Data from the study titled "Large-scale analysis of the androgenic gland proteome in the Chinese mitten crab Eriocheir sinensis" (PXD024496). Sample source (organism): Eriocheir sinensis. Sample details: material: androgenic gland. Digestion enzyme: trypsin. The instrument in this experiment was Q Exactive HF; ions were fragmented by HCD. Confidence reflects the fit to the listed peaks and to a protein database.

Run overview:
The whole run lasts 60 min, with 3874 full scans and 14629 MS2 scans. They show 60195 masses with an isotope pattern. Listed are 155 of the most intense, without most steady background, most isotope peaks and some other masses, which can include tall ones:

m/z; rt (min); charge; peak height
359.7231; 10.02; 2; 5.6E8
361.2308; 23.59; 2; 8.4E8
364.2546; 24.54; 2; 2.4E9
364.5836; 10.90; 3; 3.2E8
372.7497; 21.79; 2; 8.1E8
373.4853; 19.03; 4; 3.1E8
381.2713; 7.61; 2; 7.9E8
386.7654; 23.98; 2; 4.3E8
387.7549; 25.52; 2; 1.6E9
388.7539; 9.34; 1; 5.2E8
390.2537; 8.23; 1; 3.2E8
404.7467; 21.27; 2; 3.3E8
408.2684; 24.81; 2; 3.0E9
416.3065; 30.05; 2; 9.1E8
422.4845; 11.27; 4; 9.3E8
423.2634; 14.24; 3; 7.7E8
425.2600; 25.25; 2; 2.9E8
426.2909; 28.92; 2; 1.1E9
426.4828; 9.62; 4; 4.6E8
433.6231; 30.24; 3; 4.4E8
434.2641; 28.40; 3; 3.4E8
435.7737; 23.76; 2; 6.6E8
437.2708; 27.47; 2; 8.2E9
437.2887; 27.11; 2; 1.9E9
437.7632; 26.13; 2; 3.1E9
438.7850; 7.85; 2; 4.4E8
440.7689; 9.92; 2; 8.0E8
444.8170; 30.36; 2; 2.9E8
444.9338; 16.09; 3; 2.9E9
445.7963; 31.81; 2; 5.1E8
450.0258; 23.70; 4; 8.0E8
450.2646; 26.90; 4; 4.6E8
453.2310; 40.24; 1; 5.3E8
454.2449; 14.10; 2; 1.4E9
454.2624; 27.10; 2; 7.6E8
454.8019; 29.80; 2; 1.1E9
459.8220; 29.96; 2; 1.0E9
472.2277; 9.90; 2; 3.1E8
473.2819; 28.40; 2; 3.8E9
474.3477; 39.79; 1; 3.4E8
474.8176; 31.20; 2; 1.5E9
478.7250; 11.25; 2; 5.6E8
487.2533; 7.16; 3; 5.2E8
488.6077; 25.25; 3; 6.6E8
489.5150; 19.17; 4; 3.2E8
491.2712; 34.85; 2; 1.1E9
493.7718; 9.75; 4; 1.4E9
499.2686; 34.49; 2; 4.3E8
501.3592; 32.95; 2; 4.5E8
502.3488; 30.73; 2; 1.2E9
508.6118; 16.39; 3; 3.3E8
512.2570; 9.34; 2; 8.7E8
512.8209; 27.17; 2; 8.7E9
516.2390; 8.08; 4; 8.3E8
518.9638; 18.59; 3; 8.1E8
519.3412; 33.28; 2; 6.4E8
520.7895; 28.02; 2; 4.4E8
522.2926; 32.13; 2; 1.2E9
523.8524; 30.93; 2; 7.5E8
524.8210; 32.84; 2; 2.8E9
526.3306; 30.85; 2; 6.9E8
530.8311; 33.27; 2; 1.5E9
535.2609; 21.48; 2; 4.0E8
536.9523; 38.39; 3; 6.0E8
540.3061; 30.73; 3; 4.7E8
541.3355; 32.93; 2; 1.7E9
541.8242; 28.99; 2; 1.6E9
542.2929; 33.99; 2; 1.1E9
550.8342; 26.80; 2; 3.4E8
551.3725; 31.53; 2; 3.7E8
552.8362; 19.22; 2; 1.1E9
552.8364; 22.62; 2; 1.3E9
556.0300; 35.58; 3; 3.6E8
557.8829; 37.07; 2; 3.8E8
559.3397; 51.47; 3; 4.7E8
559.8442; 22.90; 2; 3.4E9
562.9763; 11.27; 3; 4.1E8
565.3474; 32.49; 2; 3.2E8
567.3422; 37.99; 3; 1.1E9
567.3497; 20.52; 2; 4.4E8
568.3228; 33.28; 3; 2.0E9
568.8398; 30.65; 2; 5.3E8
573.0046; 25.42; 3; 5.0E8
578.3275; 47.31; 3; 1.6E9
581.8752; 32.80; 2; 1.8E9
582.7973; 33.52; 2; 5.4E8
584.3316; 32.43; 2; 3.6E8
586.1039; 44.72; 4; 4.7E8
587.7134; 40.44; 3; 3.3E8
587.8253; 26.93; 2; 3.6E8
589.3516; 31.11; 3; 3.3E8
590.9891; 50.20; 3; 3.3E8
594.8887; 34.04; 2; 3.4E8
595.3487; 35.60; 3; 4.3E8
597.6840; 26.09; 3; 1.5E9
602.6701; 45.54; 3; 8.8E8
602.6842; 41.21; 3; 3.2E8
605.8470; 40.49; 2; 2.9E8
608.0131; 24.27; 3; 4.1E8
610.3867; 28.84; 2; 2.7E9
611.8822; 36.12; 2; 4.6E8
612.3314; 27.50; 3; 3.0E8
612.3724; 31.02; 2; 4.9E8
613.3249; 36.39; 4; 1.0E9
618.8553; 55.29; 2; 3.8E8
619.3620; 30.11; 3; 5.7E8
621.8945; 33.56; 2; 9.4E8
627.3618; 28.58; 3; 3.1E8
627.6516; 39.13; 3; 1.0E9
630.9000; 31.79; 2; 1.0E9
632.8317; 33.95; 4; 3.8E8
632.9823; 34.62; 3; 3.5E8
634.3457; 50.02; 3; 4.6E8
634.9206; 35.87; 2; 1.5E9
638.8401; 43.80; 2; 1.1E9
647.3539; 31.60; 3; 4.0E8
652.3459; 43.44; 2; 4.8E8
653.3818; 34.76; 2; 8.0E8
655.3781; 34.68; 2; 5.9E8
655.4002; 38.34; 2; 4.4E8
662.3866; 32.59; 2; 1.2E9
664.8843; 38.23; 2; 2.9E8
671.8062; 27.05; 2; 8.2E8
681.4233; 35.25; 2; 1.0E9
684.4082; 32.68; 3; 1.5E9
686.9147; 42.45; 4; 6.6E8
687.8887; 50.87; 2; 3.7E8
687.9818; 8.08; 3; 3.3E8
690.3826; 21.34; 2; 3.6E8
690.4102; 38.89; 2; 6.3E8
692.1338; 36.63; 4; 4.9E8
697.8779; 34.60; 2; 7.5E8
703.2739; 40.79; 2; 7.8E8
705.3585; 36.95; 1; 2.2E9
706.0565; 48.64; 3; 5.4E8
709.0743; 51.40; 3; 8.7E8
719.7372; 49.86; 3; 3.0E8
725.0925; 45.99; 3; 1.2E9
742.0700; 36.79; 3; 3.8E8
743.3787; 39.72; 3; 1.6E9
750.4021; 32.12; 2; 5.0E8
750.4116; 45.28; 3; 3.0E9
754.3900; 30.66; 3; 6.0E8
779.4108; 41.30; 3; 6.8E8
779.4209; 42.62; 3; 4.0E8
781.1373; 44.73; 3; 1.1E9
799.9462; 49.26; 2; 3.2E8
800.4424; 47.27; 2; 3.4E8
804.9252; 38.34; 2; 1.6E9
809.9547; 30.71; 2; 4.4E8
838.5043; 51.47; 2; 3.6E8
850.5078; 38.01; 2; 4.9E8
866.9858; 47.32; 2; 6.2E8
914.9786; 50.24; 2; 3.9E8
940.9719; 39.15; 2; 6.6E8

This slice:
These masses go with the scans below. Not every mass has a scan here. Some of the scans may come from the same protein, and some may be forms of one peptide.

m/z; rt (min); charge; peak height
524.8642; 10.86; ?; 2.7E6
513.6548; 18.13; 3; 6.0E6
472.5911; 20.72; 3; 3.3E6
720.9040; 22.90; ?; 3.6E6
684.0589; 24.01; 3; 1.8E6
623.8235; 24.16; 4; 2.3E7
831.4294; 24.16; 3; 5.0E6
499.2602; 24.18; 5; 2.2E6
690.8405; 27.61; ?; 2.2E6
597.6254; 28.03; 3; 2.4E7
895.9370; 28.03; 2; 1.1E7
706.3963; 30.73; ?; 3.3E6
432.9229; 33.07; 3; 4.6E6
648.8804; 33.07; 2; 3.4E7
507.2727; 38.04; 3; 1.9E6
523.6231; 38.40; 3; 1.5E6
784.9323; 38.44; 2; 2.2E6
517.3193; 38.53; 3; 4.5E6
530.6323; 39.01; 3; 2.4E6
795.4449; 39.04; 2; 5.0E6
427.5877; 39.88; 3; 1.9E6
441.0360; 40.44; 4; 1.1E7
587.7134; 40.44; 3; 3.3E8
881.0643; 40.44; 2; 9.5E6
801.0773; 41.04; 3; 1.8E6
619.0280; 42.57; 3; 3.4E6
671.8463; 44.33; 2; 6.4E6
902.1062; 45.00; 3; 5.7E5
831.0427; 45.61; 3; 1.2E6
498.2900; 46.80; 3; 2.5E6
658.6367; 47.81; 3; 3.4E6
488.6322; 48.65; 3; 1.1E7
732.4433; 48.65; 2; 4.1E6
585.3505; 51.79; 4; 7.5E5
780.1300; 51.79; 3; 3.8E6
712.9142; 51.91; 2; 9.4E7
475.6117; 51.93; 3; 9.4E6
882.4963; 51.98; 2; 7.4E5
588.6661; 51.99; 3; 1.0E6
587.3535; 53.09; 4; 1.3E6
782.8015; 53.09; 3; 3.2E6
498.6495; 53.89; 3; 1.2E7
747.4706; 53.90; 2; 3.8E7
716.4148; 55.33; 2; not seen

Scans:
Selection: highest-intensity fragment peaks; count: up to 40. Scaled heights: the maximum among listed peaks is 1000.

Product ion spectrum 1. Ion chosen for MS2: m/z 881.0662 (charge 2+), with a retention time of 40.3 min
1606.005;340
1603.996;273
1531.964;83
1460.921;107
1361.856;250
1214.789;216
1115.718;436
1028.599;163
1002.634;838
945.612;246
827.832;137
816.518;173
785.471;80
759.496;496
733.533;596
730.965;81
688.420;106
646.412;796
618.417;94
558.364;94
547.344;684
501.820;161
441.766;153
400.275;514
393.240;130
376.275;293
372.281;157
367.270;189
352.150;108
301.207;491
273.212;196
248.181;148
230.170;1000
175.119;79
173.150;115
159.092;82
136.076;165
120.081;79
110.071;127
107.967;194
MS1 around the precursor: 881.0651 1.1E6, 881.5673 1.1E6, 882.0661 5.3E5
What each peak is:
376.275  y1 +K(+229.16)
733.533  y2 +K(+229.16)
945.612  y4 +PD
1002.634  y5 +G
501.820  y5(2+)
1115.718  y6 +I
558.364  y6(2+)
1214.789  y7 +V
1361.856  y8 +F
1460.921  y9 +V
730.965  y9(2+)
301.207  b1 +(+229.16)-A
400.275  b2 +V
547.344  b3 +F
646.412  b4 +V
759.496  b5 +I
816.518  b6 +G
1028.599  b8 +PD
273.212  a1
372.281  a2
618.417  a4
120.081  immonium F
230.170  tag ion
Top candidate: (+229.16)-AVFVIGPDK(+229.16)K(+229.16)
Conf.: 99%

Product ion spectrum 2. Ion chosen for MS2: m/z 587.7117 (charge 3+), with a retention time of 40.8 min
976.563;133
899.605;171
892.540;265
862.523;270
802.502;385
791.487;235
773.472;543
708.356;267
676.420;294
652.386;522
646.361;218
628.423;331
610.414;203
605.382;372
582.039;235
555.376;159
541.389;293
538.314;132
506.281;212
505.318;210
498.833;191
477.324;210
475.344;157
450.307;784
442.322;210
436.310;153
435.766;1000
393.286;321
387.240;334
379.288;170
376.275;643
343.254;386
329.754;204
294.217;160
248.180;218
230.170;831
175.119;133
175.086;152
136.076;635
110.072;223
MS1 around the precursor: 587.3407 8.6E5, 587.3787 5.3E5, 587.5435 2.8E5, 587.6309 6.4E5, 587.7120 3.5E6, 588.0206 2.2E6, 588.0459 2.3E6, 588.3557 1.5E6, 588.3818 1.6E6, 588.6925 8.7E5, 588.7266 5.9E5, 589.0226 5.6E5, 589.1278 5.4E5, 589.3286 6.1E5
What each peak is:
376.275  y1 +K(+229.16)
582.039  p-NH3(3+)
230.170  tag ion
Top candidate: (+229.16)-AVFVIGPDK(+229.16)K(+229.16)
Conf.: 60%

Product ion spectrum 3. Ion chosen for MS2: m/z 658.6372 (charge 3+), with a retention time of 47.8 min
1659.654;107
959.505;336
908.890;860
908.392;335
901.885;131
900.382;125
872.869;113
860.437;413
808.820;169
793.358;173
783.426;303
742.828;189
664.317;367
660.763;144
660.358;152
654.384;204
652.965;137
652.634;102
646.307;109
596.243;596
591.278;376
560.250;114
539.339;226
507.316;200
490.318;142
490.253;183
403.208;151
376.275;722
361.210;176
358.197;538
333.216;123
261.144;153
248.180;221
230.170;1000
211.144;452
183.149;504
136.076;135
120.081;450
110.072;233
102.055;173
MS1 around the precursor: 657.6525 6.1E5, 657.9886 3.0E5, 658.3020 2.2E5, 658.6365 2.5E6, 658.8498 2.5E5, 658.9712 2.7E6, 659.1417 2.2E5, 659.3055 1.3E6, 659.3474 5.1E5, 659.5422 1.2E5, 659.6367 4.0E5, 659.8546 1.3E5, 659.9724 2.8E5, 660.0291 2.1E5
What each peak is:
376.275  y1 +K(+229.16)
507.316  y2 +M
654.384  y3 +F
783.426  y4 +E
591.278  y7(2+) +NFD(+21.98)
742.828  y10(2+) +SSE
361.210  b1 +(+229.16)-M
490.253  b2 +E
664.317  b4 +SS
793.358  b5 +E
646.307  b4-H2O
333.216  a1
652.634  p-H2O(3+)
652.965  p-NH3(3+)
102.055  immonium E
120.081  immonium F
230.170  tag ion
Top candidate: (+229.16)-MESSENFDEFMK(+229.16) + a sodium ion in place of a proton (+21.982 Da) (site open)
Conf.: 90%

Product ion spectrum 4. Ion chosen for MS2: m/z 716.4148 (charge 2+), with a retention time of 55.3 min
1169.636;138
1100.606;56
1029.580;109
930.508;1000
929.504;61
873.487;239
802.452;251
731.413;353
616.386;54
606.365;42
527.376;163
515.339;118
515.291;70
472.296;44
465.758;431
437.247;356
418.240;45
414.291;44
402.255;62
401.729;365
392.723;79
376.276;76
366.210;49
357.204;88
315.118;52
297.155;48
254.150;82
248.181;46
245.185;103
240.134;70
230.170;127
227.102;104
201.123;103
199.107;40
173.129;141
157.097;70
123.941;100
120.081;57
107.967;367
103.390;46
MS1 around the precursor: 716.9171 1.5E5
What each peak is:
245.185  y2 +LL
402.255  b2 +(+229.16)-TA
515.339  b3 +L
616.386  b4 +T
731.413  b5 +D
802.452  b6 +A
873.487  b7 +A
930.508  b8 +G
1029.580  b9 +V
1100.606  b10 +A
1169.636  b11-H2O
157.097  internal GV
173.129  internal SL-CO
201.123  internal SL
230.170  tag ion
Top candidate: (+229.16)-TALTDAAGVASLL
Conf.: 99%

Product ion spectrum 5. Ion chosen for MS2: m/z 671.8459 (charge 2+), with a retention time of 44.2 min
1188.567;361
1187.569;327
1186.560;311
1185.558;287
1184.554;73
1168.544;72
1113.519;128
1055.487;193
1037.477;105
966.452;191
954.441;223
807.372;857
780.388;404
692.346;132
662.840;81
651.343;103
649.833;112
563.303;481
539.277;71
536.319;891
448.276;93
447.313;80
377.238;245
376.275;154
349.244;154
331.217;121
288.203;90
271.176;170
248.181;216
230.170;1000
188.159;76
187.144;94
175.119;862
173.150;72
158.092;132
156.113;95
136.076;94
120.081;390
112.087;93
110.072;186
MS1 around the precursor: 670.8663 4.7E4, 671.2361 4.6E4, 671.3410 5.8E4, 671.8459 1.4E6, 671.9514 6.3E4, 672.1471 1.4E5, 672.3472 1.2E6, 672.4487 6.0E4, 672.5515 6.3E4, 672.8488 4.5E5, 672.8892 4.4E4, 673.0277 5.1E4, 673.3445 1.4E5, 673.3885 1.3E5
What each peak is:
175.119  y1 +R
288.203  y2 +L
536.319  y4 +FT
651.343  y5 +N(+0.98)
780.388  y6 +E
966.452  y8 +AD
377.238  b1 +(+229.16)-F
448.276  b2 +A
563.303  b3 +D
692.346  b4 +E
807.372  b5 +N(+0.98)
954.441  b6 +F
1055.487  b7 +T
158.092  y1-NH3
271.176  y2-NH3
1037.477  b7-H2O
349.244  a1
662.840  p-H2O(2+)
112.087  immonium R-NH3
120.081  immonium F
230.170  tag ion
Top candidate: (+229.16)-FADEN(+0.98)FTLR
Conf.: 99%

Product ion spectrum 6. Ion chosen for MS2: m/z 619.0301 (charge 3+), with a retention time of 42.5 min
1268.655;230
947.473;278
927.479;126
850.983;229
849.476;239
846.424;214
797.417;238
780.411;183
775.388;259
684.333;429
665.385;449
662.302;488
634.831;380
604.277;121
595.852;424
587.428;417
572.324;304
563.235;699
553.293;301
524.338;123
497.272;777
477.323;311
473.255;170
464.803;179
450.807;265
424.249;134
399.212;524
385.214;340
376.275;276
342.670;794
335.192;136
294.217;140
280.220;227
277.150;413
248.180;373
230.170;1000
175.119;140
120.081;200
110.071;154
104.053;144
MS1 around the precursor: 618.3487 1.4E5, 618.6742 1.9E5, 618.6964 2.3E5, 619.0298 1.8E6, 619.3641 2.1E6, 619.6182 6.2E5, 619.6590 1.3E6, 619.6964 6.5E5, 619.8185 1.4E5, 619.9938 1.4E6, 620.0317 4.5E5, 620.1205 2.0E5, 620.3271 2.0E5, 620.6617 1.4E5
What each peak is:
376.275  y1 +K(+229.16)
477.323  y2 +T
665.385  y4 +GM
780.411  y5 +D
927.479  y6 +F
1268.655  y9 +PPF
634.831  y9(2+)
587.428  b1 +(+229.16)-K(+229.16)
294.217  b1(2+)
464.803  b4(2+) +PPF
595.852  b6(2+) +FD
604.277  internal PPFFD
104.053  immonium M
120.081  immonium F
230.170  tag ion
Top candidate: (+229.16)-K(+229.16)PPFFDGMTK(+229.16)
Conf.: 99%

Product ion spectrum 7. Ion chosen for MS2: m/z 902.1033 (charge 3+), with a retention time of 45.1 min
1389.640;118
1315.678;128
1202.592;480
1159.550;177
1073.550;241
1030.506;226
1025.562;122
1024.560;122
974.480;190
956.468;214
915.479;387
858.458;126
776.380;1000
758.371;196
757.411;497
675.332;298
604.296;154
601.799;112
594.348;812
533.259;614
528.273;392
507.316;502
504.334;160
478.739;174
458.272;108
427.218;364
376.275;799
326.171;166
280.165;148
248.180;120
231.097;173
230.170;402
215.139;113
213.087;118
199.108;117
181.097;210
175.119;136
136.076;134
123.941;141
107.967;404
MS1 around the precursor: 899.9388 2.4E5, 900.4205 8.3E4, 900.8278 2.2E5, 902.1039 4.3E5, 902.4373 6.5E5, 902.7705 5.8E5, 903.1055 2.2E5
What each peak is:
376.275  y1 +K(+229.16)
507.316  y2 +M
594.348  y3 +S
757.411  y4 +Y
858.458  y5 +T
915.479  y6 +G
1030.506  y7 +D
1159.550  y8 +E
1389.640  y10 +TE
533.259  b3 +(+229.16)-MGN(+0.98)
604.296  b4 +A
675.332  b5 +A
776.380  b6 +T
974.480  b8 +PT
1073.550  b9 +V
1202.592  b10 +E
1315.678  b11 +I
758.371  b6-H2O
956.468  b8-H2O
181.097  internal TP-H2O
199.108  internal TP
213.087  internal TE-H2O
215.139  internal IT
231.097  internal TE
427.218  internal PTVE
136.076  immonium Y
230.170  tag ion
Top candidate: (+229.16)-MGN(+0.98)AATPTVEITEEDGTYSMK(+229.16)
Conf.: 95%

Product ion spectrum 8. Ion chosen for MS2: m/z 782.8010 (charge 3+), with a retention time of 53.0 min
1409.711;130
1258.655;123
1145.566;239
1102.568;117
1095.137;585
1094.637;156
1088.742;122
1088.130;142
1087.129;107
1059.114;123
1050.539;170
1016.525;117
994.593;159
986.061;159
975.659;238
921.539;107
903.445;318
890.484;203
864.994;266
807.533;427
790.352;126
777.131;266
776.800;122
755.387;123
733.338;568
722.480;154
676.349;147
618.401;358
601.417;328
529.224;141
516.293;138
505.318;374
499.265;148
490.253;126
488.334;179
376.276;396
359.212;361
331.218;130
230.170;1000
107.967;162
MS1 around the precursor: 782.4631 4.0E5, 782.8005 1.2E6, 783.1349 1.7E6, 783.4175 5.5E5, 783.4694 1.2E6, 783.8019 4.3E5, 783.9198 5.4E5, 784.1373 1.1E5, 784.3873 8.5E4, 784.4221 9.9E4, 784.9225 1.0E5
What each peak is:
376.276  y1 +K(+229.16)
505.318  y2 +E
618.401  y3 +I
975.659  y4 +K(+229.16)
488.334  y4(2+)
1088.742  y5 +I
601.417  y6(2+) +L
722.480  y8(2+) +LE
807.533  y10(2+) +GI
994.593  y13(2+) +MQD
359.212  b1 +(+229.16)-E
490.253  b2 +M
733.338  b4 +QD
790.352  b5 +G
903.445  b6 +I
1016.525  b7 +L
1145.566  b8 +E
1258.655  b9 +L
864.994  b11(2+) +IK(+229.16)
921.539  b12(2+) +I
986.061  b13(2+) +E
331.218  a1
776.800  p-H2O(3+)
777.131  p-NH3(3+)
230.170  tag ion
Top candidate: (+229.16)-EMQDGILELIK(+229.16)IEK(+229.16)
Conf.: 99%

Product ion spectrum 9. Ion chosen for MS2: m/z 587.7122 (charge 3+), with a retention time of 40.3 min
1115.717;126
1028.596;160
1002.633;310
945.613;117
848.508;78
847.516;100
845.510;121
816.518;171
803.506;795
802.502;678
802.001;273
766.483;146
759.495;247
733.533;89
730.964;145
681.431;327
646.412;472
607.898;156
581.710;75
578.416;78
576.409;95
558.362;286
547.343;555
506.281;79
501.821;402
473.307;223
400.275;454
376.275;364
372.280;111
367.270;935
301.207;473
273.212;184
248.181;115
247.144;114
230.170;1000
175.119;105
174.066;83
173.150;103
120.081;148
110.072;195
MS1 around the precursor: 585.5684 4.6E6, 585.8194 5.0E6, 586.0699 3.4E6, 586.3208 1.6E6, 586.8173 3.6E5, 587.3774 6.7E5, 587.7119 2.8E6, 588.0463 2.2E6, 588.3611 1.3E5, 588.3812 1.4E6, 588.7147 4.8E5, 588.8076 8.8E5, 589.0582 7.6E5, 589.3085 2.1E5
Same neutral mass as scan 1, in a different charge state and at about the same time. Recurring here: scan 1's y1, y2, y4, y5, y5(2+), y6, y6(2+) and y9(2+).
What each peak is:
376.275  y1 +K(+229.16)
733.533  y2 +K(+229.16)
367.270  y2(2+)
945.613  y4 +PD
473.307  y4(2+)
1002.633  y5 +G
501.821  y5(2+)
1115.717  y6 +I
558.362  y6(2+)
607.898  y7(2+) +V
681.431  y8(2+) +F
730.964  y9(2+) +V
301.207  b1 +(+229.16)-A
400.275  b2 +V
547.343  b3 +F
646.412  b4 +V
759.495  b5 +I
816.518  b6 +G
1028.596  b8 +PD
273.212  a1
372.280  a2
581.710  p-H2O(3+)
247.144  internal VF
120.081  immonium F
230.170  tag ion
Top candidate: (+229.16)-AVFVIGPDK(+229.16)K(+229.16)
Conf.: 99%

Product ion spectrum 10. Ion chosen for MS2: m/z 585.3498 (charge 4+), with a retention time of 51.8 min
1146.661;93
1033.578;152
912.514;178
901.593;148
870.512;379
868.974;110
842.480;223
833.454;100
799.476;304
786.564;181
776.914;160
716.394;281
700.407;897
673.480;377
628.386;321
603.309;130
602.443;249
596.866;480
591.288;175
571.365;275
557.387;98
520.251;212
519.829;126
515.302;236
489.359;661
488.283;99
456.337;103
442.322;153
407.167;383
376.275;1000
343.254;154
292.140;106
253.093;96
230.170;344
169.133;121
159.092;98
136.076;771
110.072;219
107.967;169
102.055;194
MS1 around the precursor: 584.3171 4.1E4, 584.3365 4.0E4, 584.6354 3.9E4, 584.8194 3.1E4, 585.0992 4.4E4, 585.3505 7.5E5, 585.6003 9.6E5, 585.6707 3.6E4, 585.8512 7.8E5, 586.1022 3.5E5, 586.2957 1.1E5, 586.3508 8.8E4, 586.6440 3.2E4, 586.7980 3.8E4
What each peak is:
376.275  y1 +K(+229.16)
489.359  y2 +L
602.443  y3 +L
673.480  y4 +A
786.564  y5 +I
901.593  y6 +D
519.829  y7(2+) +H
596.866  y9(2+) +PG
343.254  b1 +(+229.16)-L
442.322  b2 +V
571.365  b3 +E
700.407  b4 +E
799.476  b5 +V
870.512  b6 +A
1033.578  b7 +Y
1146.661  b8 +L
776.914  b12(2+)
833.454  b13(2+) +I
868.974  b14(2+) +A
253.093  internal HD
292.140  internal PGH
407.167  internal PGHD
520.251  internal PGHDI
591.288  internal PGHDIA
102.055  immonium E
110.072  immonium H
136.076  immonium Y
230.170  tag ion
Top candidate: (+229.16)-LVEEVAYLPGHDIALLK(+229.16)
Conf.: 99%

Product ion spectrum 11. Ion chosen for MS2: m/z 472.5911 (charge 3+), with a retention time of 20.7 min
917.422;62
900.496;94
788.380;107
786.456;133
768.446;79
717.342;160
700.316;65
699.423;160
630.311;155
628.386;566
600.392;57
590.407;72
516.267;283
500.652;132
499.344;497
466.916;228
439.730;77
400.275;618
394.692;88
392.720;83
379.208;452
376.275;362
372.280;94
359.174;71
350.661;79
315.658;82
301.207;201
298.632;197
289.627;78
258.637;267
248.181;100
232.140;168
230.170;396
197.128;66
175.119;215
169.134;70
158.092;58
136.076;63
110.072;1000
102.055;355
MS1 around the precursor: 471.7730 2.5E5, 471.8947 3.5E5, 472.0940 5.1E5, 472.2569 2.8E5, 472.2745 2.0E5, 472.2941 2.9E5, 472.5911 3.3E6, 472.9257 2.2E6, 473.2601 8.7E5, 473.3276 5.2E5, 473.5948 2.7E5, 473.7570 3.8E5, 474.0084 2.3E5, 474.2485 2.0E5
What each peak is:
175.119  y1 +R
232.140  y2 +G
301.207  b1 +(+229.16)-A
400.275  b2 +V
499.344  b3 +V
628.386  b4 +Q(+0.98)
699.423  b5 +A
158.092  y1-NH3
372.280  a2
600.392  a4
466.916  p-NH3(3+)
102.055  immonium E
230.170  tag ion
Top candidate: (+229.16)-AVVQ(+0.98)AGVQ(+0.98)AEGR
Conf.: 90%

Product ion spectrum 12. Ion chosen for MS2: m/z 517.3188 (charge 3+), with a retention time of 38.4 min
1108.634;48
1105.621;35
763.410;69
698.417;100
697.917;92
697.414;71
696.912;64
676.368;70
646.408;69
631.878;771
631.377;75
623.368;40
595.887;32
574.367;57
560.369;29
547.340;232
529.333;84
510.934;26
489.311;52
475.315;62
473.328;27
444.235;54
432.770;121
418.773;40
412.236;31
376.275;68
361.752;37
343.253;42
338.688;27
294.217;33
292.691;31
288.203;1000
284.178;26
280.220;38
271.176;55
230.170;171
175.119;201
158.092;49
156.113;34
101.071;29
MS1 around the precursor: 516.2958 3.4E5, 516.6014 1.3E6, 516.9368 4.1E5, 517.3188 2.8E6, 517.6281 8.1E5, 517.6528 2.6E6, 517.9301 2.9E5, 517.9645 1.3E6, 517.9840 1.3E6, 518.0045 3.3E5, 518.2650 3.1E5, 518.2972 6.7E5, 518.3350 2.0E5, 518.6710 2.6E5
What each peak is:
175.119  y1 +R
288.203  y2 +L
294.217  b1(2+) +(+229.16)-K(+229.16)
432.770  b3(2+) +YN
489.311  b4(2+) +L
574.367  b6(2+) +GI
631.878  b7(2+) +D
158.092  y1-NH3
271.176  y2-NH3
623.368  b7-NH3(2+)
230.170  tag ion
Top candidate: (+229.16)-K(+229.16)YNLGIDLR
Conf.: 99%

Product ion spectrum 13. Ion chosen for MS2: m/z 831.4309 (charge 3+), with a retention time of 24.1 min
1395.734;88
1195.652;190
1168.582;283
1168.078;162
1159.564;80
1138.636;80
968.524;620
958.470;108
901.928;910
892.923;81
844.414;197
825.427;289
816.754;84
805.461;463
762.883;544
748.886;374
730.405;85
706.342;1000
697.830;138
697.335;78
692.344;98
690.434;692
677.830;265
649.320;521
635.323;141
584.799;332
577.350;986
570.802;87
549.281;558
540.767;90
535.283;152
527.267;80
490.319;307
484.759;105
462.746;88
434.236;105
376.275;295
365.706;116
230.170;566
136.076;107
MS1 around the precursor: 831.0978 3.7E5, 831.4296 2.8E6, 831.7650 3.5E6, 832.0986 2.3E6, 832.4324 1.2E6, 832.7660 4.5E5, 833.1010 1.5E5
What each peak is:
376.275  y1 +K(+229.16)
490.319  y2 +N
577.350  y3 +S
690.434  y4 +I
805.461  y5 +D
1138.636  y8 +GIY
1195.652  y9 +G
1395.734  y11 +AE
730.405  b5
365.706  b5(2+)
434.236  b6(2+) +H
484.759  b7(2+) +T
549.281  b8(2+) +E
1168.582  b9 +A
584.799  b9(2+)
649.320  b10(2+) +E
677.830  b11(2+) +G
706.342  b12(2+) +G
762.883  b13(2+) +I
844.414  b14(2+) +Y
901.928  b15(2+) +D
958.470  b16(2+) +I
540.767  b8-NH3(2+)
697.335  b12-H2O(2+)
697.830  b12-NH3(2+)
892.923  b15-H2O(2+)
825.427  p-H2O(3+)
136.076  immonium Y
230.170  tag ion
Top candidate: (+229.16)-GTRGEHTEAEGGIYDISNK(+229.16)
Conf.: 99%

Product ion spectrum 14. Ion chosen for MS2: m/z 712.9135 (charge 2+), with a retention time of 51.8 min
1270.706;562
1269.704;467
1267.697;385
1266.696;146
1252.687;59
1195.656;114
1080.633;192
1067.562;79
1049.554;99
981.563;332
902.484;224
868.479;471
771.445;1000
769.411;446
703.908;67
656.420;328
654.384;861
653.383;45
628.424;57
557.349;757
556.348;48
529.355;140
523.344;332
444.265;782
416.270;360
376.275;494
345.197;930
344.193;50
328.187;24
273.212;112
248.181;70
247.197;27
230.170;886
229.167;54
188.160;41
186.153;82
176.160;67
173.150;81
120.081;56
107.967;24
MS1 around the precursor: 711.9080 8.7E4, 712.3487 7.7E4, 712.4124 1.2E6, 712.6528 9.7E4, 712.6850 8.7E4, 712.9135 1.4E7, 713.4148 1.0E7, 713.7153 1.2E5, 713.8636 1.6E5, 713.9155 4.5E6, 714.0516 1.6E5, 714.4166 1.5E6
What each peak is:
376.275  y1 +K(+229.16)
523.344  y2 +F
654.384  y3 +M
769.411  y4 +D
868.479  y5 +V
981.563  y6 +I
1080.633  y7 +V
345.197  b1 +(+229.16)-D
444.265  b2 +V
557.349  b3 +I
656.420  b4 +V
771.445  b5 +D
902.484  b6 +M
1049.554  b7 +F
416.270  a2
529.355  a3
628.424  a4
703.908  p-H2O(2+)
328.187  internal IVD
120.081  immonium F
230.170  tag ion
Top candidate: (+229.16)-DVIVDMFK(+229.16)
Conf.: 98%

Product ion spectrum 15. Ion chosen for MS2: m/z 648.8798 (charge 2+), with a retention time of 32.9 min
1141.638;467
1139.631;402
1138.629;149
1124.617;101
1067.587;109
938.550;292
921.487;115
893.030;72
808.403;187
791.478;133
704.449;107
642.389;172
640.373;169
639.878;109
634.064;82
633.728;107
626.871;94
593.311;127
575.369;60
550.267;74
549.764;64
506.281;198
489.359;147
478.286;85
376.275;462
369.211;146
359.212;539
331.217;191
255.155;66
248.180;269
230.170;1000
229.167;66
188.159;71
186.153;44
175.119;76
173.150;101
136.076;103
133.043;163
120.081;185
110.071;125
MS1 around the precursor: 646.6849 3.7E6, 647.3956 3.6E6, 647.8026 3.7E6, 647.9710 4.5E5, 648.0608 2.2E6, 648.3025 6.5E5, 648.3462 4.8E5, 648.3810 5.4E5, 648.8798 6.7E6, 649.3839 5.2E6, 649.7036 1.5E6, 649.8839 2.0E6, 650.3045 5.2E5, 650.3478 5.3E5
What each peak is:
376.275  y1 +K(+229.16)
489.359  y2 +L
704.449  y4 +TN
791.478  y5 +S
938.550  y6 +F
359.212  b1 +(+229.16)-E
506.281  b2 +F
593.311  b3 +S
808.403  b5 +TN
921.487  b6 +L
331.217  a1
478.286  a2
639.878  p-H2O(2+)
640.373  p-NH3(2+)
120.081  immonium F
230.170  tag ion
Top candidate: (+229.16)-EFSTNLK(+229.16)
Conf.: 95%

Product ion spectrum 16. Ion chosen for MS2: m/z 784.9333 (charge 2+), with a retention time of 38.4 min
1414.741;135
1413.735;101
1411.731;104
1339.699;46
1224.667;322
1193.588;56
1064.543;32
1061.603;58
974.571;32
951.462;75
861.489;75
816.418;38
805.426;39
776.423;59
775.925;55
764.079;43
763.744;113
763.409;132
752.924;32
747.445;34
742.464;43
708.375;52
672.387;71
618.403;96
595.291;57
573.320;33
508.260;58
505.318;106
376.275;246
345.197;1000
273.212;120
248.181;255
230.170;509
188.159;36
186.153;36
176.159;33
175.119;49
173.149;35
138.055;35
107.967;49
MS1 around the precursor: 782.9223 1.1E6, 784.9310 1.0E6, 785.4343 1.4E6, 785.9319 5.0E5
What each peak is:
376.275  y1 +K(+229.16)
505.318  y2 +E
618.403  y3 +L
747.445  y4 +E
861.489  y5 +N
974.571  y6 +I
1061.603  y7 +S
1224.667  y8 +Y
345.197  b1 +(+229.16)-N(+0.98)
508.260  b2 +Y
595.291  b3 +S
708.375  b4 +I
951.462  b6 +NE
1064.543  b7 +L
1193.588  b8 +E
775.925  p-H2O(2+)
776.423  p-NH3(2+)
230.170  tag ion
Top candidate: (+229.16)-N(+0.98)YSINELEK(+229.16)
Conf.: 99%

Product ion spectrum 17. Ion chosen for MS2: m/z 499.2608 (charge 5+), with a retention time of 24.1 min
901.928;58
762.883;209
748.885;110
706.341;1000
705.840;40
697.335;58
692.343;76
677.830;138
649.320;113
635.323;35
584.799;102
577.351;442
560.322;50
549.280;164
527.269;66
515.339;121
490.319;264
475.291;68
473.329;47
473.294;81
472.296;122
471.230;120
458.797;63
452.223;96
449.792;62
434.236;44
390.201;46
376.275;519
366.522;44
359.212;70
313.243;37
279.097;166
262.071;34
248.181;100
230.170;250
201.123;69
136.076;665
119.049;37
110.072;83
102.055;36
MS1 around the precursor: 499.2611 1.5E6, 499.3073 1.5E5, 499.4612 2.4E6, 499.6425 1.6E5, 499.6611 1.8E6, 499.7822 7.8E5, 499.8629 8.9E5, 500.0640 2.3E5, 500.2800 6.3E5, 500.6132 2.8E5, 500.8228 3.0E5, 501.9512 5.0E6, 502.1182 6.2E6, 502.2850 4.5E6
The same neutral mass as scan 13, at another charge and at about the same time. Shared peaks include scan 13's b10(2+), b11(2+), b12(2+), b13(2+), b15(2+), y1, y2 and y3.
What each peak is:
376.275  y1 +K(+229.16)
490.319  y2 +N
577.351  y3 +S
434.236  b6(2+)
549.280  b8(2+) +TE
366.522  b8(3+)
584.799  b9(2+) +A
390.201  b9(3+)
649.320  b10(2+) +E
677.830  b11(2+) +G
452.223  b11(3+)
706.341  b12(2+) +G
471.230  b12(3+)
762.883  b13(2+) +I
901.928  b15(2+) +YD
473.294  y2-NH3
560.322  y3-NH3
697.335  b12-H2O(2+)
201.123  internal IS
279.097  internal YD
102.055  immonium E
110.072  immonium H
136.076  immonium Y
230.170  tag ion
Top candidate: (+229.16)-GTRGEHTEAEGGIYDISNK(+229.16)
Conf.: 99%

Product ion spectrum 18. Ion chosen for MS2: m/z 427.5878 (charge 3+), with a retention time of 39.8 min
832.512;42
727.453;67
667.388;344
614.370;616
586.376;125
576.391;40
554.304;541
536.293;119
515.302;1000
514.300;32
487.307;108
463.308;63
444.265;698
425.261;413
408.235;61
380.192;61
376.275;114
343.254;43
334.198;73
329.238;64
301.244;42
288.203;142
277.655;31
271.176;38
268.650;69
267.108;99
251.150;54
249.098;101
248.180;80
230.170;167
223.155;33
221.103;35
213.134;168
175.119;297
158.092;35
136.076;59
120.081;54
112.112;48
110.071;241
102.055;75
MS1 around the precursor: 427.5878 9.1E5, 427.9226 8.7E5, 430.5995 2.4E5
What each peak is:
175.119  y1 +R
288.203  y2 +L
425.261  y3 +H
213.134  y3(2+)
554.304  y4 +E
277.655  y4(2+)
667.388  y5 +I
334.198  y5(2+)
329.238  b1 +(+229.16)-V
444.265  b2 +D
515.302  b3 +A
614.370  b4 +V
727.453  b5 +I
158.092  y1-NH3
271.176  y2-NH3
408.235  y3-NH3
536.293  y4-H2O
268.650  y4-H2O(2+)
301.244  a1
487.307  a3
586.376  a4
223.155  internal HL-CO
249.098  internal EH-H2O
251.150  internal HL
267.108  internal EH
380.192  internal IEH
102.055  immonium E
110.071  immonium H
230.170  tag ion
Top candidate: (+229.16)-VDAVIEHLR
Conf.: 99%

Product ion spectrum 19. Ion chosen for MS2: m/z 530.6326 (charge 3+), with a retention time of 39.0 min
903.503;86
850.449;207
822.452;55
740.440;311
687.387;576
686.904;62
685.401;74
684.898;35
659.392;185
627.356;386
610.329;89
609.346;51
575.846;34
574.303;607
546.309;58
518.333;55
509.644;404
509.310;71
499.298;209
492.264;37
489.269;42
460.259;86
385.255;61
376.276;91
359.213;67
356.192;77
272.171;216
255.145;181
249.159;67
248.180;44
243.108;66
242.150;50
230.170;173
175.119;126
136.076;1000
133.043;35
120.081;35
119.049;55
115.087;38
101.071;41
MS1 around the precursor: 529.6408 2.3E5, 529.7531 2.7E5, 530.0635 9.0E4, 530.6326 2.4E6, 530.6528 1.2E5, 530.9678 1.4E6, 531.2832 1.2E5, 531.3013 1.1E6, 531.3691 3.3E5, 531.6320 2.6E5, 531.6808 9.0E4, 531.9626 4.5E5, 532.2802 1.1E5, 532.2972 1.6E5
What each peak is:
175.119  y1 +R
272.171  y2 +P
385.255  y3 +I
499.298  y4 +N
627.356  y5 +Q
740.440  y6 +I
903.503  y7 +Y
359.213  b1 +(+229.16)-E
460.259  b2 +T
574.303  b3 +N
687.387  b4 +L
850.449  b5 +Y
255.145  y2-NH3
610.329  y5-NH3
546.309  a3
659.392  a4
822.452  a5
242.150  internal IQ
243.108  internal QN
356.192  internal IQN
101.071  immonium Q
136.076  immonium Y
230.170  tag ion
Top candidate: (+229.16)-ETNLYIQNIPR
Conf.: 99%

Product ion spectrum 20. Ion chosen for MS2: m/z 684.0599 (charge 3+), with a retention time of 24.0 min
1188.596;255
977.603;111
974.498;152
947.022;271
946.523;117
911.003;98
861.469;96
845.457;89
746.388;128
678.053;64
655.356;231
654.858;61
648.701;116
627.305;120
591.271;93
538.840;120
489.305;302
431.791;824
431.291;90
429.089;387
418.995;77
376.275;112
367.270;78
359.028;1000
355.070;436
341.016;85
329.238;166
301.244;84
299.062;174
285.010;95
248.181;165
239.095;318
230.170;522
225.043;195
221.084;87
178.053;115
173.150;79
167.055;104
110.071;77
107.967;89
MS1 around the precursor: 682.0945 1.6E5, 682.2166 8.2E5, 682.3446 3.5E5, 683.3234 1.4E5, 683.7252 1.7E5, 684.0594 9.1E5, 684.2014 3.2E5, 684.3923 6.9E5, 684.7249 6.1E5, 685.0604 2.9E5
What each peak is:
376.275  y1 +K(+229.16)
367.270  y2(2+) +K(+229.16)
431.791  y3(2+) +E
977.603  y4 +N(+0.98)
489.305  y4(2+)
538.840  y5(2+) +V
861.469  y12(2+)
329.238  b1 +(+229.16)-V
746.388  b6
845.457  b7 +V
974.498  b8 +E
1188.596  b10 +VN(+0.98)
301.244  a1
678.053  p-H2O(3+)
230.170  tag ion
Top candidate: (+229.16)-VGGSSEVEVN(+0.98)EK(+229.16)K(+229.16)
Conf.: 99%

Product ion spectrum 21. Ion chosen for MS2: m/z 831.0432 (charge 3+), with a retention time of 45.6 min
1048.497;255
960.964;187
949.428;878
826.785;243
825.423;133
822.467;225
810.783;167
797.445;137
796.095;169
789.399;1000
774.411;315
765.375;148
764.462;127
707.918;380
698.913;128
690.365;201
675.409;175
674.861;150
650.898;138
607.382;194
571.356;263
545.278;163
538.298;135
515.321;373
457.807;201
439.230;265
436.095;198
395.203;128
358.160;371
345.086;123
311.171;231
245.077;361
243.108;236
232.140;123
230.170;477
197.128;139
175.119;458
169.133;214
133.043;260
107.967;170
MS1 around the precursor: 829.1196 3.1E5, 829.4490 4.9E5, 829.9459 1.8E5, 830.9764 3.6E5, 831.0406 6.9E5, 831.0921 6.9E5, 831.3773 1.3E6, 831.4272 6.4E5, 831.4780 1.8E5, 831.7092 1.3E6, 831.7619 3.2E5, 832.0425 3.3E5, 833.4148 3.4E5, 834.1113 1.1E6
What each peak is:
175.119  y1 +R
232.140  y2 +G
545.278  y5 +NAQ
789.399  y7 +PF
395.203  y7(2+)
949.428  y8 +C(+57.02)
1048.497  y9 +V
245.077  b2 +ED
358.160  b3 +L
311.171  internal PVN
436.095  internal C(+57.02)DC(+57.02)
439.230  internal PVNQ
538.298  internal PVNQV
133.043  immonium C(cam)
Top candidate: EDLVC(+57.02)DC(+57.02)LPVNQVC(+57.02)PFNAQGR
Conf.: 90%

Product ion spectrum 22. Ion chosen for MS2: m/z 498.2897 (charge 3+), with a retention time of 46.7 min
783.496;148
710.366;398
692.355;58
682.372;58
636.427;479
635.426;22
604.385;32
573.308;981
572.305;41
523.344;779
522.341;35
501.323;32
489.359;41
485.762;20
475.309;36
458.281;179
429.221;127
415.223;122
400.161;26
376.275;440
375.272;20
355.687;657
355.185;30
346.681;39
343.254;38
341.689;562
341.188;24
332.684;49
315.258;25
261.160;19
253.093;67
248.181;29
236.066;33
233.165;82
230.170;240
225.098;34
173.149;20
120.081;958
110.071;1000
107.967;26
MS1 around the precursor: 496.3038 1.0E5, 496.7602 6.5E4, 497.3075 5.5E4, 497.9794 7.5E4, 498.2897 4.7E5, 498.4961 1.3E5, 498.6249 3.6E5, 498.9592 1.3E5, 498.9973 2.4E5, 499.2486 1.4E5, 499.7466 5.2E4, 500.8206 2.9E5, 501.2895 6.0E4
What each peak is:
376.275  y1 +K(+229.16)
523.344  y2 +F
636.427  y3 +L
783.496  y4 +F
343.254  b1 +(+229.16)-I
458.281  b2 +D
573.308  b3 +D
710.366  b4 +H
355.687  b4(2+)
429.221  b5(2+) +F
485.762  b6(2+) +L
692.355  b4-H2O
346.681  b4-H2O(2+)
315.258  a1
682.372  a4
225.098  internal DH-CO
233.165  internal FL-CO
253.093  internal DH
261.160  internal FL
400.161  internal DHF
110.071  immonium H
120.081  immonium F
230.170  tag ion
Top candidate: (+229.16)-IDDHFLFK(+229.16)
Conf.: 99%

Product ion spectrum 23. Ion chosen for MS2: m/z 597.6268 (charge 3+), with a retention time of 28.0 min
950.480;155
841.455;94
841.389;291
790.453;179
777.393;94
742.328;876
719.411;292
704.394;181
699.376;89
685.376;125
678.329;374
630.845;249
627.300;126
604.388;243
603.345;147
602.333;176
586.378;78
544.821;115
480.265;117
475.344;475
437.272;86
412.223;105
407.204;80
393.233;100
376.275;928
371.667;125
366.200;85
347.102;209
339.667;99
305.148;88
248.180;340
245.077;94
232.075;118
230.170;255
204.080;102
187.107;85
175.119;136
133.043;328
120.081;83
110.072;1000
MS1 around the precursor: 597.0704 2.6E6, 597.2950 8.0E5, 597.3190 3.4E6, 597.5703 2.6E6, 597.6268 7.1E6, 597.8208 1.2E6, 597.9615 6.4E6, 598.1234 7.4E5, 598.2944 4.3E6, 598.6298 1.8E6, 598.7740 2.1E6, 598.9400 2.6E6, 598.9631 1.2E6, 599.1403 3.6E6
What each peak is:
376.275  y1 +K(+229.16)
475.344  y2 +V
604.388  y3 +E
719.411  y4 +D
790.453  y5 +A
950.480  y6 +C(+57.02)
393.233  b1 +(+229.16)-Y
480.265  b2 +S
627.300  b3 +M(+15.99)
742.328  b4 +D
841.389  b5 +V
586.378  y3-H2O
678.329  b4-CH4SO
777.393  b5-CH4SO
204.080  internal C(+57.02)A-CO
232.075  internal C(+57.02)A
245.077  internal DE
347.102  internal C(+57.02)AD
133.043  immonium C(cam)
230.170  tag ion
Top candidate: (+229.16)-YSM(+15.99)DVC(+57.02)ADEVK(+229.16)
Conf.: 99%

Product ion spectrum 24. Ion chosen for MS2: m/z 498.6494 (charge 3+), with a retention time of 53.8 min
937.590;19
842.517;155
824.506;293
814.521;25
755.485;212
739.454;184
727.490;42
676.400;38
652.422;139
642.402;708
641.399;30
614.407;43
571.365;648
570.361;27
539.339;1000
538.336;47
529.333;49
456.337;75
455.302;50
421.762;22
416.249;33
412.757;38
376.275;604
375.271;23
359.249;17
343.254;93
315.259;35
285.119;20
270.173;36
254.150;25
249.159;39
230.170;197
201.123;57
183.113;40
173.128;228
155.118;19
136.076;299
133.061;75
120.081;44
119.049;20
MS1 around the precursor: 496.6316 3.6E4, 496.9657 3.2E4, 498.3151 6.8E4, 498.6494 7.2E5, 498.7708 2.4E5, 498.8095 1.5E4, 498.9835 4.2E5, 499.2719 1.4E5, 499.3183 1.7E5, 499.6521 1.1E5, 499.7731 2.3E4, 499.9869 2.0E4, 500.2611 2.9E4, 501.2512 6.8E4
What each peak is:
376.275  y1 +K(+229.16)
539.339  y2 +Y
270.173  y2(2+)
652.422  y3 +L
739.454  y4 +S
359.249  y1-NH3
173.128  internal SL-CO
183.113  internal SL-H2O
201.123  internal SL
136.076  immonium Y
230.170  tag ion
Top candidate: (+229.16)-QRLQSLYK(+229.16)
Conf.: 90%

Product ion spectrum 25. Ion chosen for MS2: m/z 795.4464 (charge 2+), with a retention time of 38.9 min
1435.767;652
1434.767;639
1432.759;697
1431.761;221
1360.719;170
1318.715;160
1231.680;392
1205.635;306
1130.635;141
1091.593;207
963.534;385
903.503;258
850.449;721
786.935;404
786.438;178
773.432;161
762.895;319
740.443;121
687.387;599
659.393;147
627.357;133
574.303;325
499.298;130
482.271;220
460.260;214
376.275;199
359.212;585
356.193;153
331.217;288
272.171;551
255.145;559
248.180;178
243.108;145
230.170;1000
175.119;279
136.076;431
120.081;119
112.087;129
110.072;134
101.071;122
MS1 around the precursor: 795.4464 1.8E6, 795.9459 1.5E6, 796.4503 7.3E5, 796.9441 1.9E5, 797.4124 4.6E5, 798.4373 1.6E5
The same neutral mass as scan 19, in a different charge state and at about the same time. The peaks in common include that scan's b4, b5, y1, y2, y4, y5, y6 and y7.
What each peak is:
175.119  y1 +R
272.171  y2 +P
499.298  y4 +NI
627.357  y5 +Q
740.443  y6 +I
903.503  y7 +Y
1130.635  y9 +NL
1231.680  y10 +T
359.212  b1 +(+229.16)-E
460.260  b2 +T
574.303  b3 +N
687.387  b4 +L
850.449  b5 +Y
963.534  b6 +I
1091.593  b7 +Q
1205.635  b8 +N
1318.715  b9 +I
255.145  y2-NH3
482.271  y4-NH3
331.217  a1
659.393  a4
786.438  p-H2O(2+)
786.935  p-NH3(2+)
243.108  internal QN
356.193  internal IQN
101.071  immonium Q
112.087  immonium R-NH3
136.076  immonium Y
230.170  tag ion
Top candidate: (+229.16)-ETNLYIQNIPR
Conf.: 99%

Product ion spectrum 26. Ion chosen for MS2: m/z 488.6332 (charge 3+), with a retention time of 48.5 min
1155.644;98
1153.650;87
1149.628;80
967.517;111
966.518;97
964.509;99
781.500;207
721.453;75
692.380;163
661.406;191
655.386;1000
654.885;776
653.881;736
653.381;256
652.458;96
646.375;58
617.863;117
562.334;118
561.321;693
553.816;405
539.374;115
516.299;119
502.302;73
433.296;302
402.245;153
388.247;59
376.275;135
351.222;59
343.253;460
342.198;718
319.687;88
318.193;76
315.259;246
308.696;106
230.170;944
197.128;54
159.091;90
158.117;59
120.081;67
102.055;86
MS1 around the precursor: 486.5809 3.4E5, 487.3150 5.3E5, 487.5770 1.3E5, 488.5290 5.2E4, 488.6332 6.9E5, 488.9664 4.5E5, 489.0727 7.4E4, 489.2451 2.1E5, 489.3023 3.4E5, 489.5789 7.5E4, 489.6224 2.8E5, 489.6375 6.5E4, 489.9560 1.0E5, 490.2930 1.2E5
What each peak is:
376.275  y1 +K(+229.16)
433.296  y2 +G
342.198  y4(2+) +VE(+21.98)
561.321  y8(2+)
343.253  b1 +(+229.16)-L
539.374  b3 +PV
652.458  b4 +L
781.500  b5 +E
315.259  a1
102.055  immonium E
230.170  tag ion
Top candidate: (+229.16)-LPVLEVEGK(+229.16) + a sodium ion in place of a proton (+21.982 Da) (site open)
Conf.: 90%

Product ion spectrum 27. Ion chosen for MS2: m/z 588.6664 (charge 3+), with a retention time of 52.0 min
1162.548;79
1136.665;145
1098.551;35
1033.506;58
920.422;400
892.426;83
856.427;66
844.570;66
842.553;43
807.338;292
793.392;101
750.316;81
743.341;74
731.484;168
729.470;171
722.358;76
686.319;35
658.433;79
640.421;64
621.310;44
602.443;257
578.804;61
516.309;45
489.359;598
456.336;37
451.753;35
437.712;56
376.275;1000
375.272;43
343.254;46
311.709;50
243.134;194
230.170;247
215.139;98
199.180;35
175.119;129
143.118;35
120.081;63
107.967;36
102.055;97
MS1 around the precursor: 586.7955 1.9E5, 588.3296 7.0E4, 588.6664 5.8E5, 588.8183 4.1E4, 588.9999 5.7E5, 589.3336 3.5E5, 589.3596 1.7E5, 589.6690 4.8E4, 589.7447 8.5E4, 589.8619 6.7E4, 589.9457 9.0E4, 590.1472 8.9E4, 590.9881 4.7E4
What each peak is:
376.275  y1 +K(+229.16)
489.359  y2 +I
602.443  y3 +L
731.484  y4 +E
844.570  y5 +L
750.316  b4
807.338  b5 +G
920.422  b6 +I
1033.506  b7 +L
1162.548  b8 +E
686.319  b4-CH4SO
743.341  b5-CH4SO
856.427  b6-CH4SO
1098.551  b8-CH4SO
892.426  a6
215.139  internal LE-CO
243.134  internal LE
102.055  immonium E
230.170  tag ion
Top candidate: (+229.16)-EM(+15.99)Q(+0.98)DGILELIK(+229.16)
Conf.: 95%

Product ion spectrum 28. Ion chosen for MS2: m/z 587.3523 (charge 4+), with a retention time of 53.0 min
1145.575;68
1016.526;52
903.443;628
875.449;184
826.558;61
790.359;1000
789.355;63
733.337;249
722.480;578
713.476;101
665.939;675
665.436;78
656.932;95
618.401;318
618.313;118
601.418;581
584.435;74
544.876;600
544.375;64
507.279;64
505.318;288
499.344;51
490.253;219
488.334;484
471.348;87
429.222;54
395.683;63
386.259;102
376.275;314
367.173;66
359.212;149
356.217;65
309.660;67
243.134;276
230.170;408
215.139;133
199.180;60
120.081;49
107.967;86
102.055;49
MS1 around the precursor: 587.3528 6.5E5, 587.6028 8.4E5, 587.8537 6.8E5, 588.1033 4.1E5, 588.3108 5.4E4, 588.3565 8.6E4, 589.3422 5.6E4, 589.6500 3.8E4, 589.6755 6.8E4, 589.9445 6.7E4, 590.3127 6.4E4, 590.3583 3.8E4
The same neutral mass as scan 8, at another charge and at about the same time. Shared peaks include scan 8's b7, b8, y1, y2, y3, y4(2+), y6(2+) and y8(2+).
What each peak is:
376.275  y1 +K(+229.16)
505.318  y2 +E
618.401  y3 +I
488.334  y4(2+) +K(+229.16)
544.876  y5(2+) +I
601.418  y6(2+) +L
665.939  y7(2+) +E
722.480  y8(2+) +L
359.212  b1 +(+229.16)-E
490.253  b2 +M
618.313  b3 +Q
733.337  b4 +D
790.359  b5 +G
903.443  b6 +I
1016.526  b7 +L
1145.575  b8 +E
656.932  y7-H2O(2+)
713.476  y8-H2O(2+)
875.449  a6
215.139  internal LE-CO
243.134  internal LE
356.217  internal ILE
471.348  internal IK(+229.16)
584.435  internal LIK(+229.16)
102.055  immonium E
230.170  tag ion
Top candidate: (+229.16)-EMQDGILELIK(+229.16)IEK(+229.16)
Conf.: 99%

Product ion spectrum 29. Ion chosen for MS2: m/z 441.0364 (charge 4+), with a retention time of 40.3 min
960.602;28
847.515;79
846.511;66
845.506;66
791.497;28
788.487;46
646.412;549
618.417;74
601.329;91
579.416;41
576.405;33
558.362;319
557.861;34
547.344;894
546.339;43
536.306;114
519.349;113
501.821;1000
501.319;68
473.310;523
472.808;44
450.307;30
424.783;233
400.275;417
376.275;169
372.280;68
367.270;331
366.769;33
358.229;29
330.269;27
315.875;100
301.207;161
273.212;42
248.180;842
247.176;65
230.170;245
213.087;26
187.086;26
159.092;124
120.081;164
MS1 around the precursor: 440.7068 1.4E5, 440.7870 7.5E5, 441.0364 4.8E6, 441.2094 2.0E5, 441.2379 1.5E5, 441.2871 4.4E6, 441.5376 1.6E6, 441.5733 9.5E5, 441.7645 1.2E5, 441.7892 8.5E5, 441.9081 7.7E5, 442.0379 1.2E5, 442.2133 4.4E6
Same neutral mass as scan 1, at another charge and at about the same time. Recurring here: scan 1's b1, b2, b3, b4, y1, y5(2+) and y6(2+).
What each peak is:
376.275  y1 +K(+229.16)
367.270  y2(2+) +K(+229.16)
424.783  y3(2+) +D
473.310  y4(2+) +P
315.875  y4(3+)
501.821  y5(2+) +G
558.362  y6(2+) +I
301.207  b1 +(+229.16)-A
400.275  b2 +V
547.344  b3 +F
646.412  b4 +V
273.212  a1
372.280  a2
519.349  a3
618.417  a4
213.087  internal PD
120.081  immonium F
230.170  tag ion
Top candidate: (+229.16)-AVFVIGPDK(+229.16)K(+229.16)
Conf.: 99%

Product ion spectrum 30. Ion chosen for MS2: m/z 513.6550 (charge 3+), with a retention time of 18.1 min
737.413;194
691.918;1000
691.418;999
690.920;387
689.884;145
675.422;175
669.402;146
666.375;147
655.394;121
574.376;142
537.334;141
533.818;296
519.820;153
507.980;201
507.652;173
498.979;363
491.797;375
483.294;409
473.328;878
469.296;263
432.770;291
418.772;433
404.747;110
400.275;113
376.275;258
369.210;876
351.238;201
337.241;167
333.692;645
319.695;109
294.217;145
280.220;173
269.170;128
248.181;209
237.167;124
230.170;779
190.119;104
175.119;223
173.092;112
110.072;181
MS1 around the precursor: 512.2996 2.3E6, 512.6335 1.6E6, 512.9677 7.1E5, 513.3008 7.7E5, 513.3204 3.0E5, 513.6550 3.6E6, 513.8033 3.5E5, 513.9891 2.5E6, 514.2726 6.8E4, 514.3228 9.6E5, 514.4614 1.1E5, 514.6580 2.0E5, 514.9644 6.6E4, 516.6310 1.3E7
What each peak is:
376.275  y1 +K(+229.16)
473.328  y2 +P
237.167  y2(2+)
574.376  y3 +T
675.422  y4 +T
294.217  b1(2+) +(+229.16)-K(+229.16)
351.238  b2(2+) +N
432.770  b3(2+) +Y
483.294  b4(2+) +T
533.818  b5(2+) +T
507.652  p-H2O(3+)
507.980  p-NH3(3+)
230.170  tag ion
Top candidate: (+229.16)-K(+229.16)NYTTPK(+229.16)
Conf.: 99%

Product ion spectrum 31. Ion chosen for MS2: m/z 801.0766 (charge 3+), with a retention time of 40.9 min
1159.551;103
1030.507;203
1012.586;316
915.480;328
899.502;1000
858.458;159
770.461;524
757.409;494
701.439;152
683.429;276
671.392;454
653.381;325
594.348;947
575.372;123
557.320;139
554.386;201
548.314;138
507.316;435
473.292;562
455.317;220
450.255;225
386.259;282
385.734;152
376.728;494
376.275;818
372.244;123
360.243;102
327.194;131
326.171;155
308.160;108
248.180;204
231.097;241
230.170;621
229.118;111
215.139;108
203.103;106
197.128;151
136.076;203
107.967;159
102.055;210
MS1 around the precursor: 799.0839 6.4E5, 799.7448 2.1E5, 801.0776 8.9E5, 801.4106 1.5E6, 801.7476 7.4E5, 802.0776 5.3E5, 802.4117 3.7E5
Against scan 7, the neutral mass is about 303.08 Da lighter. Recurring here: that scan's y1, y2, y3, y4, y5, y6, y7 and y8. Moved by the same mass: that scan's b5 to 372.244 (b2 here), b6 to 473.292 (b3 here), b8 to 671.392 (b5 here), b9 to 770.461 (b6 here), b10 to 899.502 (b7 here).
What each peak is:
376.275  y1 +K(+229.16)
507.316  y2 +M
594.348  y3 +S
757.409  y4 +Y
858.458  y5 +T
915.480  y6 +G
1030.507  y7 +D
1159.551  y8 +E
372.244  b2 +(+229.16)-AA
473.292  b3 +T
671.392  b5 +PT
770.461  b6 +V
899.502  b7 +E
1012.586  b8 +I
653.381  b5-H2O
197.128  internal IT-H2O
203.103  internal TE-CO
215.139  internal IT
229.118  internal VE
231.097  internal TE
102.055  immonium E
136.076  immonium Y
230.170  tag ion
Top candidate: (+229.16)-AATPTVEITEEDGTYSMK(+229.16)
Conf.: 99%

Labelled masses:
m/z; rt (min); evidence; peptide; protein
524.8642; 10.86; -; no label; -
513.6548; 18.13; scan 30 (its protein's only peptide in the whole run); (+229.16)-K(+229.16)NYTTPK(+229.16); Ubiquitin-ribosomal protein eS31 fusion protein (D7RF65) (rests on one peptide)
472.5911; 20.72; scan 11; (+229.16)-AVVQ(+0.98)AGVQ(+0.98)AEGR; glutamate dehydrogenase [NAD(P)(+)] (G3M5H4)
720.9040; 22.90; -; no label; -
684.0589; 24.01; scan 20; (+229.16)-VGGSSEVEVN(+0.98)EK(+229.16)K(+229.16); HSP60
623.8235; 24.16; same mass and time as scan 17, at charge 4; (+229.16)-GTRGEHTEAEGGIYDISNK(+229.16); Arginine kinase (Q9NH48)
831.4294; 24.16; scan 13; (+229.16)-GTRGEHTEAEGGIYDISNK(+229.16); Arginine kinase (Q9NH48)
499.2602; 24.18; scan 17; (+229.16)-GTRGEHTEAEGGIYDISNK(+229.16); Arginine kinase (Q9NH48)
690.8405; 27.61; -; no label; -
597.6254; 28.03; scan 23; (+229.16)-YSM(+15.99)DVC(+57.02)ADEVK(+229.16); glutamate dehydrogenase [NAD(P)(+)] (G3M5H4)
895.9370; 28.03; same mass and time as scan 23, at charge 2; (+229.16)-YSM(+15.99)DVC(+57.02)ADEVK(+229.16); glutamate dehydrogenase [NAD(P)(+)] (G3M5H4)
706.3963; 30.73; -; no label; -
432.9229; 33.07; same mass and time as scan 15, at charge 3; (+229.16)-EFSTNLK(+229.16); HSP90
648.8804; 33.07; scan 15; (+229.16)-EFSTNLK(+229.16); HSP90
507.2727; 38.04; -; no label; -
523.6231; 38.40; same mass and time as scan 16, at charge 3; (+229.16)-N(+0.98)YSINELEK(+229.16); glutamate dehydrogenase [NAD(P)(+)] (G3M5H4)
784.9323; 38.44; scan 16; (+229.16)-N(+0.98)YSINELEK(+229.16); glutamate dehydrogenase [NAD(P)(+)] (G3M5H4)
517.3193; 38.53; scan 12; (+229.16)-K(+229.16)YNLGIDLR; glutamate dehydrogenase [NAD(P)(+)] (G3M5H4)
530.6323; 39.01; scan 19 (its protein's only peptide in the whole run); (+229.16)-ETNLYIQNIPR; Sxl2 (rests on one peptide)
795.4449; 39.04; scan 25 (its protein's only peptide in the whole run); (+229.16)-ETNLYIQNIPR; Sxl2 (rests on one peptide)
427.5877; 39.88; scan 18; (+229.16)-VDAVIEHLR; HSP60
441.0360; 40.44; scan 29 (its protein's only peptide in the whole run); (+229.16)-AVFVIGPDK(+229.16)K(+229.16); PRX6 (rests on one peptide)
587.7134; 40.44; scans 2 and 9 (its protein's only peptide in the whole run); (+229.16)-AVFVIGPDK(+229.16)K(+229.16); PRX6 (rests on one peptide)
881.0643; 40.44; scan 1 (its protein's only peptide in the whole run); (+229.16)-AVFVIGPDK(+229.16)K(+229.16); PRX6 (rests on one peptide)
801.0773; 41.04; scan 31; (+229.16)-AATPTVEITEEDGTYSMK(+229.16); FABP
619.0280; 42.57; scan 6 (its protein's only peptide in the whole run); (+229.16)-K(+229.16)PPFFDGMTK(+229.16); IRP (rests on one peptide)
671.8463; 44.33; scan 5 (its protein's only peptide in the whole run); (+229.16)-FADEN(+0.98)FTLR; Peptidyl-prolyl cis-trans isomerase (F5ANJ0) (rests on one peptide)
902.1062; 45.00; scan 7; (+229.16)-MGN(+0.98)AATPTVEITEEDGTYSMK(+229.16); FABP
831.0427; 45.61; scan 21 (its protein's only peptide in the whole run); EDLVC(+57.02)DC(+57.02)LPVNQVC(+57.02)PFNAQGR; Trypsin-like serine protease (C7EYE2) (rests on one peptide)
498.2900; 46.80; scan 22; (+229.16)-IDDHFLFK(+229.16); Arginine kinase (Q9NH48)
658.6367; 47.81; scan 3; (+229.16)-MESSENFDEFMK(+229.16) with a sodium ion in place of a proton (+21.982 Da) (unlocalised); FABP
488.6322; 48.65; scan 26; (+229.16)-LPVLEVEGK(+229.16) with a sodium ion in place of a proton (+21.982 Da) (unlocalised); PGDS
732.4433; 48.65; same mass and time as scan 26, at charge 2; (+229.16)-LPVLEVEGK(+229.16) plus a sodium ion in place of a proton (+21.982 Da), site not determined; PGDS
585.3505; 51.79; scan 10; (+229.16)-LVEEVAYLPGHDIALLK(+229.16); Serine protease-like protein (A0A384S1G4)
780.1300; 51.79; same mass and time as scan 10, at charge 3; (+229.16)-LVEEVAYLPGHDIALLK(+229.16); Serine protease-like protein (A0A384S1G4)
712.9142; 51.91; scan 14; (+229.16)-DVIVDMFK(+229.16); PGDS
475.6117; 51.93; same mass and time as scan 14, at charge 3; (+229.16)-DVIVDMFK(+229.16); PGDS
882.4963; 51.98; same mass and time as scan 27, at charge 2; (+229.16)-EM(+15.99)Q(+0.98)DGILELIK(+229.16); Arginine kinase (Q9NH48)
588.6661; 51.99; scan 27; (+229.16)-EM(+15.99)Q(+0.98)DGILELIK(+229.16); Arginine kinase (Q9NH48)
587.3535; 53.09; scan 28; (+229.16)-EMQDGILELIK(+229.16)IEK(+229.16); Arginine kinase (Q9NH48)
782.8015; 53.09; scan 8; (+229.16)-EMQDGILELIK(+229.16)IEK(+229.16); Arginine kinase (Q9NH48)
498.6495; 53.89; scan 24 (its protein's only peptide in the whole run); (+229.16)-QRLQSLYK(+229.16); Peroxinectin (J9PD11) (rests on one peptide)
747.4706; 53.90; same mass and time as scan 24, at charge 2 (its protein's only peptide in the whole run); (+229.16)-QRLQSLYK(+229.16); Peroxinectin (J9PD11) (rests on one peptide)
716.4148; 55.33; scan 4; (+229.16)-TALTDAAGVASLL; HSP60

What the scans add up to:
- Scans 3, 7 and 31: 3 peptides of Fatty acid binding protein (FABP, F1B289, Eriocheir sinensis). These scans cover residues 10-21 and 32-52 of its 136 residues.
- Scans 4, 18 and 20: 3 peptides of Heat shock protein 60 (HSP60, A0A0H4ADE0, Eriocheir sinensis). These scans cover residues 147-155, 405-417 and 526-538 of its 577 residues.
- Scans 8, 13, 17, 22, 27 and 28: 4 peptides of Arginine kinase (Q9NH48, Eriocheir sinensis). These scans cover residues 182-189, 310-328 and 341-354 of its 357 residues.
- Scans 11, 12, 16 and 23: 4 peptides of glutamate dehydrogenase [NAD(P)(+)] (G3M5H4, Eriocheir sinensis). These scans cover residues 11-22, 157-167, 197-205 and 533-541 of its 564 residues.
- Scans 14 and 26: 2 peptides of glutathione transferase (PGDS, I6LWU2, Eriocheir sinensis). These scans cover residues 51-59 and 97-104 of its 204 residues.